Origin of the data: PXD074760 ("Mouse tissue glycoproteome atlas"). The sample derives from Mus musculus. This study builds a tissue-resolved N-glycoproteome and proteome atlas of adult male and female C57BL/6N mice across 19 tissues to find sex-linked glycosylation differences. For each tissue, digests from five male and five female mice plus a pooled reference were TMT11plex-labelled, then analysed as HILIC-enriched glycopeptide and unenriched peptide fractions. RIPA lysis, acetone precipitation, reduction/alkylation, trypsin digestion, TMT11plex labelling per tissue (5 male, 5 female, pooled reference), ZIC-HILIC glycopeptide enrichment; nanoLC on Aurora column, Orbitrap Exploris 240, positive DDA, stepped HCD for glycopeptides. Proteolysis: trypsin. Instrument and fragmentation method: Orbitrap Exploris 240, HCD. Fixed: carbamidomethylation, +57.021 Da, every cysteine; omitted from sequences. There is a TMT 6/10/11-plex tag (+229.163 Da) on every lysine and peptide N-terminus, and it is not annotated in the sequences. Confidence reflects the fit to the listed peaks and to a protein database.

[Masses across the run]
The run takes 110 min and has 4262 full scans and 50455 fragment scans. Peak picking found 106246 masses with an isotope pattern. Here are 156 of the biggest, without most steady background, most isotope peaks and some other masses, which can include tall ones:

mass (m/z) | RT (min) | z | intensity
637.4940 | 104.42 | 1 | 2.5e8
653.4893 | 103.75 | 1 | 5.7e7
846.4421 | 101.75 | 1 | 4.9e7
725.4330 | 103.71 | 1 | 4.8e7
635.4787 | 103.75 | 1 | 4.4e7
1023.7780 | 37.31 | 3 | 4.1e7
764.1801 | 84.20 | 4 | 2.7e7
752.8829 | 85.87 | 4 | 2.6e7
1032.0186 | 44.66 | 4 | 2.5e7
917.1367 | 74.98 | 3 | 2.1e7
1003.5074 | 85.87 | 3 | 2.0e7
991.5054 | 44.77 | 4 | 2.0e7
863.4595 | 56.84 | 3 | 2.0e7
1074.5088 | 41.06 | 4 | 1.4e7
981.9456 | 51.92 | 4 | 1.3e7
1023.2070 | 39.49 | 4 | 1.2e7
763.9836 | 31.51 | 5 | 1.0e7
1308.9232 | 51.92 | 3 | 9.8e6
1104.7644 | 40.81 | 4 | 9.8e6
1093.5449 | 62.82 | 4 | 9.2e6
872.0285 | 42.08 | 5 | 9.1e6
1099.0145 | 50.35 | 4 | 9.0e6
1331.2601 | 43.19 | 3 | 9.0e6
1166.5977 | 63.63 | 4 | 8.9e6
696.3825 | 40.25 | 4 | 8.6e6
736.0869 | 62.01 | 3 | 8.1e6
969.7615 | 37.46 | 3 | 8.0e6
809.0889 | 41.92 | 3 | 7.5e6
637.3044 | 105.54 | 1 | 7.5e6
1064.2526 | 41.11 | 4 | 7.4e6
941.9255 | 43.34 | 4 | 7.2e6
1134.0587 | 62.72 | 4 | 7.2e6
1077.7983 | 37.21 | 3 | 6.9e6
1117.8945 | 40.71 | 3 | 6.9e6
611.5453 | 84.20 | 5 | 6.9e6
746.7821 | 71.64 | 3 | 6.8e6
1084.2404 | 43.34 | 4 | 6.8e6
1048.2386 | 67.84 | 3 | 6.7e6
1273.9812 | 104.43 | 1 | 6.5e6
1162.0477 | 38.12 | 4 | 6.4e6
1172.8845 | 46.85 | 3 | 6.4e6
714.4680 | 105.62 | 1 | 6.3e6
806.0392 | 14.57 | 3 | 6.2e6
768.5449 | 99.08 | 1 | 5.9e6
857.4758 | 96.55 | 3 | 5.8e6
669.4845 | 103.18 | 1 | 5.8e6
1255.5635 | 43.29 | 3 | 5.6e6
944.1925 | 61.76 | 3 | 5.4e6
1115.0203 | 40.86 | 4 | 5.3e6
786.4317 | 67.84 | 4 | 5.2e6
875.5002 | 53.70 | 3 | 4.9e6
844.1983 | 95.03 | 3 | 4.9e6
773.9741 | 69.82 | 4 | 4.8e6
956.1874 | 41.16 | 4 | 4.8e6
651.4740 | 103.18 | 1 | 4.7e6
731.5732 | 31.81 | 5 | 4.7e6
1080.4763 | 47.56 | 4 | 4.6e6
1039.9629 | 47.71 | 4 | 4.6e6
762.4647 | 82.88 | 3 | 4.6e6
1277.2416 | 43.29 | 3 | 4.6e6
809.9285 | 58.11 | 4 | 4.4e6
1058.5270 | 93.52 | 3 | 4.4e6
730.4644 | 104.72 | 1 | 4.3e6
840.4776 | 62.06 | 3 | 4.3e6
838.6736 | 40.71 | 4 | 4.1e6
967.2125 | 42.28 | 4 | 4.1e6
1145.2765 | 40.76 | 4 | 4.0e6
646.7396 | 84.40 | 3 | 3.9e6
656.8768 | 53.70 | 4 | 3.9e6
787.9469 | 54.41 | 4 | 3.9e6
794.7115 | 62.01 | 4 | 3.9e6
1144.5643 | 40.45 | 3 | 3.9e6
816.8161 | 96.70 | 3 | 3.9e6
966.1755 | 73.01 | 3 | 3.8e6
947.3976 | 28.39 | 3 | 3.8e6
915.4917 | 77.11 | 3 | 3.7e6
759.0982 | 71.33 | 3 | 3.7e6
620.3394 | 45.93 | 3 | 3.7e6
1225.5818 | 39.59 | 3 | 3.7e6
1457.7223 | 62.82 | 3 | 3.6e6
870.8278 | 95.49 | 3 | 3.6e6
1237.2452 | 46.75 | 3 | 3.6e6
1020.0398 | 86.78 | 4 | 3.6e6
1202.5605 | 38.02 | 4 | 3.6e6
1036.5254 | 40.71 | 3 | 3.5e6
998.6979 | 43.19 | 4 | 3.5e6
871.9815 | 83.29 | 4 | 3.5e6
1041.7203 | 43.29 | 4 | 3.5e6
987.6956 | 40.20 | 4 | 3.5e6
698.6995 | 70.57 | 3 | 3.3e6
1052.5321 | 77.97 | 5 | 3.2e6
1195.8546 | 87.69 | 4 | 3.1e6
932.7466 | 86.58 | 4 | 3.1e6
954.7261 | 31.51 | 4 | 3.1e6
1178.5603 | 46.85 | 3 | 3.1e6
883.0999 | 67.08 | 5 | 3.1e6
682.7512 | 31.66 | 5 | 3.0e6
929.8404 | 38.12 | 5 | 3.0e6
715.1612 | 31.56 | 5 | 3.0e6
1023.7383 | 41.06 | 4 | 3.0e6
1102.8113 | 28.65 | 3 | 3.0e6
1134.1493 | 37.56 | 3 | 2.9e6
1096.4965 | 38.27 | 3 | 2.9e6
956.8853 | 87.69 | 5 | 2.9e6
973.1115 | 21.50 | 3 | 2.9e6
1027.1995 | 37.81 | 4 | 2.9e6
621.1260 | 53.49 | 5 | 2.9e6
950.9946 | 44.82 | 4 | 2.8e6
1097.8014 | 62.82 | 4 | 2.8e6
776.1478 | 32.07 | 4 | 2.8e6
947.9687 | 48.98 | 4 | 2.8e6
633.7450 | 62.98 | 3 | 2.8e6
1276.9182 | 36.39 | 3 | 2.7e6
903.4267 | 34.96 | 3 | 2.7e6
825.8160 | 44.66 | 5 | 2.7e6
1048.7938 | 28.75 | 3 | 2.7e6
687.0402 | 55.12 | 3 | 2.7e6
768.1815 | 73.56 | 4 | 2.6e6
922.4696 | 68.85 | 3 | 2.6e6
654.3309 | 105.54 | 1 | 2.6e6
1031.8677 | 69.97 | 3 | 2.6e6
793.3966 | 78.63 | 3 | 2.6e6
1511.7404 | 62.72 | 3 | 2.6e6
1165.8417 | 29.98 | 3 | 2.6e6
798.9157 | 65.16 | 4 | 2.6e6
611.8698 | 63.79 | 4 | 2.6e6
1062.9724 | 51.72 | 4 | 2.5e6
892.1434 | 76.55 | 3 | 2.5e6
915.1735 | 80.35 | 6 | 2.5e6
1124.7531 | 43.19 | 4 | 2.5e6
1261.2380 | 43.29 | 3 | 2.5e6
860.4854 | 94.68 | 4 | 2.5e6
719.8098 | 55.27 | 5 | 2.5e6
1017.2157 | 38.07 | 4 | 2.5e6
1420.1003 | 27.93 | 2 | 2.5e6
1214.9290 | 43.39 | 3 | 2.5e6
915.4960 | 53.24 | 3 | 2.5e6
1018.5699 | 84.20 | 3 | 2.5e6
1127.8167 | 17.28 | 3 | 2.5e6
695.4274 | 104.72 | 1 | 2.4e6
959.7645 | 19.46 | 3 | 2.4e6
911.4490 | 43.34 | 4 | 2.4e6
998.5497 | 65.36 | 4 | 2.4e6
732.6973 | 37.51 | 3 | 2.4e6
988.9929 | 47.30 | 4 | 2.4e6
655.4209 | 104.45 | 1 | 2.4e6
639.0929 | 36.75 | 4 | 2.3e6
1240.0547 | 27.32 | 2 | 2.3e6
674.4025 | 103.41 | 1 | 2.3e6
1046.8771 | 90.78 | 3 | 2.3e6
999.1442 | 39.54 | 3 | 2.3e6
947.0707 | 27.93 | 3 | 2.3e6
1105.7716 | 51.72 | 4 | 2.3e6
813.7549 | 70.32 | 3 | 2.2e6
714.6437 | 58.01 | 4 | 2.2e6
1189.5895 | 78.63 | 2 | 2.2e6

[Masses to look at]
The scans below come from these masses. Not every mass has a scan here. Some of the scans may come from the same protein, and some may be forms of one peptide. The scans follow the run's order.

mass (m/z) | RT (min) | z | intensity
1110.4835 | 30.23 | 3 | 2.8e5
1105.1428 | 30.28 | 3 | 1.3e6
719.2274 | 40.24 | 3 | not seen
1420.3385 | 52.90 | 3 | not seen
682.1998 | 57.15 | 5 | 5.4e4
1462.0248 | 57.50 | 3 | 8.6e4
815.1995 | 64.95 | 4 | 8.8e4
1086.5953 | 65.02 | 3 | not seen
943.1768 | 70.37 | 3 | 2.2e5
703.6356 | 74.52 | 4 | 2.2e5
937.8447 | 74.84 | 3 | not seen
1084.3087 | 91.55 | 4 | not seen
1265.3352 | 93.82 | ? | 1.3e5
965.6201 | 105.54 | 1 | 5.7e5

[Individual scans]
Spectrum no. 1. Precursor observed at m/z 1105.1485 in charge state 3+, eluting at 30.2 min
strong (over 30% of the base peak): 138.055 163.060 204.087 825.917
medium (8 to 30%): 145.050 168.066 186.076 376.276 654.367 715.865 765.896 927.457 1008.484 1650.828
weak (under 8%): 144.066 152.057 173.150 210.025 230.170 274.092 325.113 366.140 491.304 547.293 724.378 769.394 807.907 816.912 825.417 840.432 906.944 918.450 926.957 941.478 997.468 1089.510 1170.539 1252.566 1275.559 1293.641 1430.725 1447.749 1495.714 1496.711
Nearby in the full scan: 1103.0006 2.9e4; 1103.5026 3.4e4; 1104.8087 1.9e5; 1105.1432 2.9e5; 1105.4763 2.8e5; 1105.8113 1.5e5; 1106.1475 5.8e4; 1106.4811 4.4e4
ID: NYTADYDK plus an N-glycan near 1865 Da; its composition is open, taking the precursor as the M+1 isotope peak, probability 0.90
Source protein: Erlin-1 (Erlin1, Q91X78) (or a close relative)
Annotated peaks: y1 376.276 | y2 491.304 | y3 654.367 | y4 769.394 | y5 840.432 | y6 941.478 | HexNAc fragment oxonium 138.055 | HexNAc fragment oxonium 144.066 | HexNAc-2H2O oxonium 168.066 | HexNAc-H2O oxonium 186.076 | HexNAc oxonium 204.087 | HexHexNAc oxonium 366.140 | Y0++ 724.378 | Y1++ 825.917 | Y2++ 927.457 | Y3++ 1008.484 | Y4++ 1089.510 | Y5++ 1170.539 | Y0 1447.749 | Y1 1650.828 | tag ion 230.170

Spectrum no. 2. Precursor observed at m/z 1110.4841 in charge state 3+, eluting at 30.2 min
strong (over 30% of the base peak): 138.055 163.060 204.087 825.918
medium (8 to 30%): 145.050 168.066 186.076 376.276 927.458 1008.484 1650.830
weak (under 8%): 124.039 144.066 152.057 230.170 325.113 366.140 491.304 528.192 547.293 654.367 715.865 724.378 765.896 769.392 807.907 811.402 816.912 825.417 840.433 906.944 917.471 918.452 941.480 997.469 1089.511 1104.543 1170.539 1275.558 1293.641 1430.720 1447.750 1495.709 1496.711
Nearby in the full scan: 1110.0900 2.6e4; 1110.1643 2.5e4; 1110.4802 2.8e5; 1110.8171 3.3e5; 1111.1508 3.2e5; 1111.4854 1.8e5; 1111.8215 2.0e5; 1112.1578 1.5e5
ID: NYTADYDK with an N-glycan of about 1882 Da, composition not settled, probability 0.90
Source protein: Erlin-1 (Erlin1, Q91X78) (or a close relative)
Annotated peaks: y1 376.276 | y2 491.304 | y3 654.367 | y4 769.392 | y5 840.433 | y6 941.480 | y7 1104.543 | HexNAc fragment oxonium 138.055 | HexNAc fragment oxonium 144.066 | HexNAc-2H2O oxonium 168.066 | HexNAc-H2O oxonium 186.076 | HexNAc oxonium 204.087 | HexHexNAc oxonium 366.140 | Hex2HexNAc oxonium 528.192 | Y0++ 724.378 | Y1++ 825.918 | Y2++ 927.458 | Y3++ 1008.484 | Y4++ 1089.511 | Y5++ 1170.539 | Y0 1447.750 | Y1 1650.830 | tag ion 230.170

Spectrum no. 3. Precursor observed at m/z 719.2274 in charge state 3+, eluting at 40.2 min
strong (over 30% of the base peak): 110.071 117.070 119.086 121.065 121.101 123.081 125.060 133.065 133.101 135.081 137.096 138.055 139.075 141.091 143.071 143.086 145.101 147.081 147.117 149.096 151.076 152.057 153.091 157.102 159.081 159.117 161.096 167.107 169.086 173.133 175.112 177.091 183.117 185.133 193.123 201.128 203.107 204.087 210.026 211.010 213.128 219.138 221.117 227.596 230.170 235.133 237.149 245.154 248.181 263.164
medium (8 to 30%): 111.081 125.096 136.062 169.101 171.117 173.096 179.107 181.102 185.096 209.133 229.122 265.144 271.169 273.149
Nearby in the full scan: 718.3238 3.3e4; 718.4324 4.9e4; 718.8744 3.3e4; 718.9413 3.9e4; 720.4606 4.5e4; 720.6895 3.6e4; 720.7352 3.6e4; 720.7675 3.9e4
ID: none found

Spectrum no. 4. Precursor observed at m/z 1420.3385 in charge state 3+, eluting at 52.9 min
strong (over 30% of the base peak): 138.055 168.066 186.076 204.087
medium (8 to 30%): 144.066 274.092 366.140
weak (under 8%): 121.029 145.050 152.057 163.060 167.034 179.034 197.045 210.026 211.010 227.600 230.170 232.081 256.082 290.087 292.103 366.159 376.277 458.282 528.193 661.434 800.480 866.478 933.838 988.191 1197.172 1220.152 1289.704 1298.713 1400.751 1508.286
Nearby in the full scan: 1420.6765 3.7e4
ID: NYTADYDKTLIFNK plus an N-glycan near 1865 Da; its composition is open, taking the precursor as the M+1 isotope peak, probability 0.90
Source protein: Erlin-1 (Erlin1, Q91X78)
Annotated peaks: y1 376.277 | y7++ 661.434 | y9++ 800.480 | HexNAc fragment oxonium 138.055 | HexNAc fragment oxonium 144.066 | HexNAc-2H2O oxonium 168.066 | HexNAc-H2O oxonium 186.076 | HexNAc oxonium 204.087 | HexHexNAc oxonium 366.140 | Hex2HexNAc oxonium 528.193 | Y2+++ 933.838 | Y0++ 1197.172 | Y1++ 1298.713 | tag ion 230.170

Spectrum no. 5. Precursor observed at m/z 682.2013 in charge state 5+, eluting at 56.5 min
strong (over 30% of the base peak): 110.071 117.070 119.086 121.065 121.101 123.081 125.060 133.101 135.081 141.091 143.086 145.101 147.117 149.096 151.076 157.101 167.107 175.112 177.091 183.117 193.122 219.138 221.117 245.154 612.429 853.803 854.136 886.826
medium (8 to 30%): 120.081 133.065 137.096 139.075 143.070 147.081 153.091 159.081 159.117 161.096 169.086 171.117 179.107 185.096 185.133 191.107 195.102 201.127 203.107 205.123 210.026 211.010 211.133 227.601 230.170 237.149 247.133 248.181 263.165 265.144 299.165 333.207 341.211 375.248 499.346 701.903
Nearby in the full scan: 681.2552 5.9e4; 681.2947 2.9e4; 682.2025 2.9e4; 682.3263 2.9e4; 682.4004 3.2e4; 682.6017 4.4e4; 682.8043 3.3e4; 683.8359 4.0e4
ID: LGVLHVGQKLEEQDEFEKTYK, probability 0.90
Source protein: Phosphatidylinositol-3-phosphatase SAC1 (Sacm1l, Q9EP69)
Annotated peaks: y7++ 701.903 | y15+++ 853.803 | y16+++ 886.826 | b3 499.346 | b4 612.429 | b5++ 375.248 | immonium H 110.071 | immonium F 120.081 | tag ion 230.170 | y15+++ iso1 854.136

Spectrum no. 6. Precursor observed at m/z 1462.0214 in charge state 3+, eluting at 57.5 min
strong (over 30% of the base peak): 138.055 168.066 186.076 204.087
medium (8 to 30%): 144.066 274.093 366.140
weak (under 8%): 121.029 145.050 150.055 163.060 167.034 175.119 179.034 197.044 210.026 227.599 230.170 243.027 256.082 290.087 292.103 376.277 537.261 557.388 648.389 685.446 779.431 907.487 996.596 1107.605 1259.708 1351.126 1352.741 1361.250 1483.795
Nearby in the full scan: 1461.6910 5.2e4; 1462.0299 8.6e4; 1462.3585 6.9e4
ID: LTLQPVDNSTISLQMGTNK plus an N-glycan near 1865 Da; its composition is open, taking the precursor as the M+1 isotope peak, probability 0.90
Source protein: Calponin-3 (Cnn3, Q9DAW9)
Annotated peaks: y1 376.277 | y4 648.389 | y5 779.431 | y6 907.487 | y8 1107.605 | b3 557.388 | b4 685.446 | b7 996.596 | HexNAc fragment oxonium 138.055 | HexNAc fragment oxonium 144.066 | HexNAc-2H2O oxonium 168.066 | HexNAc-H2O oxonium 186.076 | HexNAc oxonium 204.087 | HexHexNAc oxonium 366.140 | Y0++ 1259.708 | Y1++ 1361.250 | tag ion 230.170

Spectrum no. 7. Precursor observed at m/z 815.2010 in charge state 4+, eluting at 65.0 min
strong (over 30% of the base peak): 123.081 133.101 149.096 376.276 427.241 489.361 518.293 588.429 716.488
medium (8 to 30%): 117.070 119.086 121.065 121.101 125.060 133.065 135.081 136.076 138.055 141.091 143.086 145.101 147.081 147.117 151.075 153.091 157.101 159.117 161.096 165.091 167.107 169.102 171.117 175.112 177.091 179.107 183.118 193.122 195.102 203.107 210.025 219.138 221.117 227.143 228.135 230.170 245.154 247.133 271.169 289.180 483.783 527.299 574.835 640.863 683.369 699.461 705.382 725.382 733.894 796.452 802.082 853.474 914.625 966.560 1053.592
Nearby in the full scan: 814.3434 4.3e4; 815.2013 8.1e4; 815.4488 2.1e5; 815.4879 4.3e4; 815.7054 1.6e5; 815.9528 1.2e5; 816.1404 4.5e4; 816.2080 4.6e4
ID: GHASTLGLSLNEGVTSESDCVVVQVLK, probability 0.99
Source protein: Fatty-acid amide hydrolase 1 (Faah, O08914)
Annotated peaks: y1 376.276 | y2 489.361 | y3 588.429 | y4 716.488 | y6 914.625 | b5 683.369 | b6 796.452 | b7 853.474 | b7++ 427.241 | b8 966.560 | b8++ 483.783 | b9 1053.592 | b9++ 527.299 | b11++ 640.863 | b12++ 705.382 | b13++ 733.894 | y4-NH3 699.461 | b9-H2O++ 518.293 | b10-H2O++ 574.835 | b13-NH3++ 725.382 | internal-LN 228.135 | tag ion 230.170

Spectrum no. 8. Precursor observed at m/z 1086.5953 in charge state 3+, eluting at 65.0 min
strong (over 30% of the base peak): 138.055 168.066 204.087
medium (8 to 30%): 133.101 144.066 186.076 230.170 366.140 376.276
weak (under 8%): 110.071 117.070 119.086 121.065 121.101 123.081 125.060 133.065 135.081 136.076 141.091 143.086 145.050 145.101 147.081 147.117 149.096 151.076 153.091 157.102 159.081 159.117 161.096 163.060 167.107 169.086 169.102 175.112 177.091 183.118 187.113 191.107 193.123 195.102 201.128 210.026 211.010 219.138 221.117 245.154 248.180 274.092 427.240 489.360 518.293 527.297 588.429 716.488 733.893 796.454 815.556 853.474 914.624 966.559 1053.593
The same neutral mass as scan 7, in a different charge state and at about the same time. Recurring here: that scan's b9, b9++, b13++, y1, y2, y3, y4 and y6.
ID: GHASTLGLSLNEGVTSESDCVVVQVLK, probability 0.90
Source protein: Fatty-acid amide hydrolase 1 (Faah, O08914)
Annotated peaks: y1 376.276 | y2 489.360 | y3 588.429 | y4 716.488 | y5 815.556 | y6 914.624 | b6 796.454 | b7 853.474 | b7++ 427.240 | b8 966.559 | b9 1053.593 | b9++ 527.297 | b13++ 733.893 | b9-H2O++ 518.293 | immonium H 110.071 | tag ion 230.170

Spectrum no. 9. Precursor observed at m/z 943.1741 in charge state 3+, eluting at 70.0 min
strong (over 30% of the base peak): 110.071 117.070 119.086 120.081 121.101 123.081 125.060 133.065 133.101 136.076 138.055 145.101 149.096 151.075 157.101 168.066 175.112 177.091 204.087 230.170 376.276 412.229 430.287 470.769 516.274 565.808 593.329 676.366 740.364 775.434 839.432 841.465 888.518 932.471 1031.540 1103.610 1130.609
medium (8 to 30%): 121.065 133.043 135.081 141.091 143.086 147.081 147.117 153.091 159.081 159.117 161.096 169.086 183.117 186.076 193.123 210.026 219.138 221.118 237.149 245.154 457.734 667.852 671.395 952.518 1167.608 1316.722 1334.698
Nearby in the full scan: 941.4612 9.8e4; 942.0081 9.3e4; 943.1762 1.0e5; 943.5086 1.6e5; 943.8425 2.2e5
ID: VTPGSTCVVFGLGGVGSAIVM[Oxidation]GCK, probability 0.99
Source protein: Alcohol dehydrogenase 6A (class V) (Adh6a, E9Q5Z6)
Annotated peaks: y1 376.276 | y3 593.329 | y4 740.364 | y5 839.432 | y6 952.518 | y9 1167.608 | b2 430.287 | b5 671.395 | b7 932.471 | b8 1031.540 | b9 1130.609 | b11 1334.698 | y4-CH4SO 676.366 | y5-CH4SO 775.434 | y6-CH4SO 888.518 | y9-CH4SO 1103.610 | y12-CH4SO 1316.722 | immonium F 120.081 | immonium C(cam) 133.043 | tag ion 230.170

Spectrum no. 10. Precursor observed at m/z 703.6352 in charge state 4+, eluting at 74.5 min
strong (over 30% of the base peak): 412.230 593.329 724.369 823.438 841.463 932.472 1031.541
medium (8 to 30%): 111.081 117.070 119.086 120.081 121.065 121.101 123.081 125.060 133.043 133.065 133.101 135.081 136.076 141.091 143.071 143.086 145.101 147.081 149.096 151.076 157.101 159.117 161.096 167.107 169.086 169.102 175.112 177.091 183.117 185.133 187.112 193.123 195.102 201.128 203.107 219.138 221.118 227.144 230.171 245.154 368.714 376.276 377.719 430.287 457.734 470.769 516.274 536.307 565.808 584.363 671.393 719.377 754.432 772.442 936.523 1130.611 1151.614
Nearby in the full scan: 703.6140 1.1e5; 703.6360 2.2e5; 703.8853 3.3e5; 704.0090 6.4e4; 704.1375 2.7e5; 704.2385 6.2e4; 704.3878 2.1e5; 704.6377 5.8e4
Compared with scan 9, the neutral mass is about 15.99 Da lighter. Recurring here: that scan's b2, b5, b7, b8, b9, y1 and y3. Shifted by that mass: scan 9's y4 to 724.369, y5 to 823.438, y6 to 936.523, y9 to 1151.614.
ID: VTPGSTCVVFGLGGVGSAIVMGCK, probability 0.99
Source protein: Alcohol dehydrogenase 6A (class V) (Adh6a, E9Q5Z6)
Annotated peaks: y1 376.276 | y2 536.307 | y3 593.329 | y4 724.369 | y5 823.438 | y6 936.523 | y9 1151.614 | b2 430.287 | b4 584.363 | b5 671.393 | b6 772.442 | b7 932.472 | b8 1031.541 | b9 1130.611 | b6-H2O 754.432 | immonium F 120.081 | immonium C(cam) 133.043 | tag ion 230.171

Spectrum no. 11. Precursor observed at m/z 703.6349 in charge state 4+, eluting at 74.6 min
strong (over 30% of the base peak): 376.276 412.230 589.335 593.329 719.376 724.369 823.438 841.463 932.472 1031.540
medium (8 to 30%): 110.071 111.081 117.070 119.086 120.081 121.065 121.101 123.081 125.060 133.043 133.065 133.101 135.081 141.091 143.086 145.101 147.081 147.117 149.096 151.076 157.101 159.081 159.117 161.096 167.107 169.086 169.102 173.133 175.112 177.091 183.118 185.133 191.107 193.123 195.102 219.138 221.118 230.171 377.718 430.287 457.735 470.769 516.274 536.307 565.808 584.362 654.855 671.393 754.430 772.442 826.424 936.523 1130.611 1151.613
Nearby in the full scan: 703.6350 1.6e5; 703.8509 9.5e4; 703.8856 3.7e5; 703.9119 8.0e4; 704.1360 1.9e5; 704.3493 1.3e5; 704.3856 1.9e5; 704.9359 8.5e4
The same precursor as scan 10 and at about the same time. Recurring here: that scan's b9, y1, y2, y3, y4, y5, y6 and y9.
ID: VTPGSTCVVFGLGGVGSAIVMGCK, probability 0.99
Source protein: Alcohol dehydrogenase 6A (class V) (Adh6a, E9Q5Z6)
Annotated peaks: y1 376.276 | y2 536.307 | y3 593.329 | y4 724.369 | y5 823.438 | y6 936.523 | y9 1151.613 | b2 430.287 | b4 584.362 | b5 671.393 | b6 772.442 | b7 932.472 | b8 1031.540 | b9 1130.611 | b6-H2O 754.430 | immonium F 120.081 | immonium C(cam) 133.043 | tag ion 230.171

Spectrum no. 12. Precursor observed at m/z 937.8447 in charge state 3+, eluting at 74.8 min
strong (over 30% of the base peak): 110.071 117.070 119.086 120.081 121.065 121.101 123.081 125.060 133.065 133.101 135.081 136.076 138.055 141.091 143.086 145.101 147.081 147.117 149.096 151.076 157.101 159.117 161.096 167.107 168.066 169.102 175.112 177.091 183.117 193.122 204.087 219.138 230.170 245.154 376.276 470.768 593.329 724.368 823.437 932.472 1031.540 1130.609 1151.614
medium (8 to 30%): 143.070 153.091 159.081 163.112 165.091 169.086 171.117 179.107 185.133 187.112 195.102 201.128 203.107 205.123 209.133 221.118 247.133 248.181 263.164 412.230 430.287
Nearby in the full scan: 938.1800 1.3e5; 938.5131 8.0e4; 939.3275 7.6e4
Same neutral mass as scan 10, in a different charge state and at about the same time. The peaks in common include that scan's b7, b8, b9, y1, y3, y4, y5 and y9.
ID: VTPGSTCVVFGLGGVGSAIVMGCK, probability 0.90
Source protein: Alcohol dehydrogenase 6A (class V) (Adh6a, E9Q5Z6)
Annotated peaks: y1 376.276 | y3 593.329 | y4 724.368 | y5 823.437 | y9 1151.614 | b2 430.287 | b7 932.472 | b8 1031.540 | b9 1130.609 | immonium F 120.081 | tag ion 230.170

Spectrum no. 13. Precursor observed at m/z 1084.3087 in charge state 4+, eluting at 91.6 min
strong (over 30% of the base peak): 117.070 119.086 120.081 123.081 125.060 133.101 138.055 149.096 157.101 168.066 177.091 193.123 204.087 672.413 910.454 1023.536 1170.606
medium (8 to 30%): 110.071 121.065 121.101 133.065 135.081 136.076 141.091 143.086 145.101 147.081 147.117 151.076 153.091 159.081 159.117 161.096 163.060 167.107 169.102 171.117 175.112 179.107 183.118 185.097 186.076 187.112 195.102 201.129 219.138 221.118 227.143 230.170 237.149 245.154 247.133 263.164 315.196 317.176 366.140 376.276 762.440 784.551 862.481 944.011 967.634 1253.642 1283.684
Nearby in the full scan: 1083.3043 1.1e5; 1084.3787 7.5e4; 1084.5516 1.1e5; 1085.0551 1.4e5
ID: FAFEEGLFLMADEVYQDNVYAEGSQFHSFKK, probability 0.90
Source protein: Alanine aminotransferase 1 (Gpt, Q8QZR5)
Annotated peaks: y1 376.276 | y4 967.634 | y9++ 762.440 | y11++ 862.481 | y12++ 944.011 | y17++ 1253.642 | b6 910.454 | b7 1023.536 | b8 1170.606 | b9 1283.684 | immonium H 110.071 | immonium F 120.081 | immonium Y 136.076 | tag ion 230.170

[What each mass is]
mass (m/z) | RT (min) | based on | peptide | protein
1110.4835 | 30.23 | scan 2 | NYTADYDK carrying about 1882 Da of N-glycan of unsettled composition | Erlin1 (or a close relative)
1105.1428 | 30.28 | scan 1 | NYTADYDK carrying about 1865 Da of N-glycan of unsettled composition, taking the precursor as the M+1 isotope peak | Erlin1 (or a close relative)
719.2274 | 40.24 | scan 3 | unlabelled | -
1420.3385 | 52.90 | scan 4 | NYTADYDKTLIFNK, glycosylated (about 1865 Da of glycan, composition uncertain), taking the precursor as the M+1 isotope peak | Erlin1
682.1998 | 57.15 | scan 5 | LGVLHVGQKLEEQDEFEKTYK | Sacm1l
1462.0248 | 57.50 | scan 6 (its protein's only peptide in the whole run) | LTLQPVDNSTISLQMGTNK with an N-glycan of about 1865 Da, composition not settled, taking the precursor as the M+1 isotope peak | Cnn3 (rests on one peptide)
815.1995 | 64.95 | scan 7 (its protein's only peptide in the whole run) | GHASTLGLSLNEGVTSESDCVVVQVLK | Faah (rests on one peptide)
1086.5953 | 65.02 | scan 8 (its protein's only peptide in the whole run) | GHASTLGLSLNEGVTSESDCVVVQVLK | Faah (rests on one peptide)
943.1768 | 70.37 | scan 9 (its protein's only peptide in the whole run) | VTPGSTCVVFGLGGVGSAIVM[Oxidation]GCK | Adh6a (rests on one peptide)
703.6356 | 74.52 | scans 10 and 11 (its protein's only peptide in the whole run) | VTPGSTCVVFGLGGVGSAIVMGCK | Adh6a (rests on one peptide)
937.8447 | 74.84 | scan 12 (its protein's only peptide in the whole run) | VTPGSTCVVFGLGGVGSAIVMGCK | Adh6a (rests on one peptide)
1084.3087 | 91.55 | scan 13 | FAFEEGLFLMADEVYQDNVYAEGSQFHSFKK | Gpt
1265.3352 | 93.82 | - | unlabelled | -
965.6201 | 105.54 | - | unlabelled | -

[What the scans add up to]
- Scans 1, 2 and 4: 2 peptides of Erlin-1 (Erlin1, Q91X78). These scans cover residues 108-121 of its 348 residues. 1 of the peptides could also come from a close relative.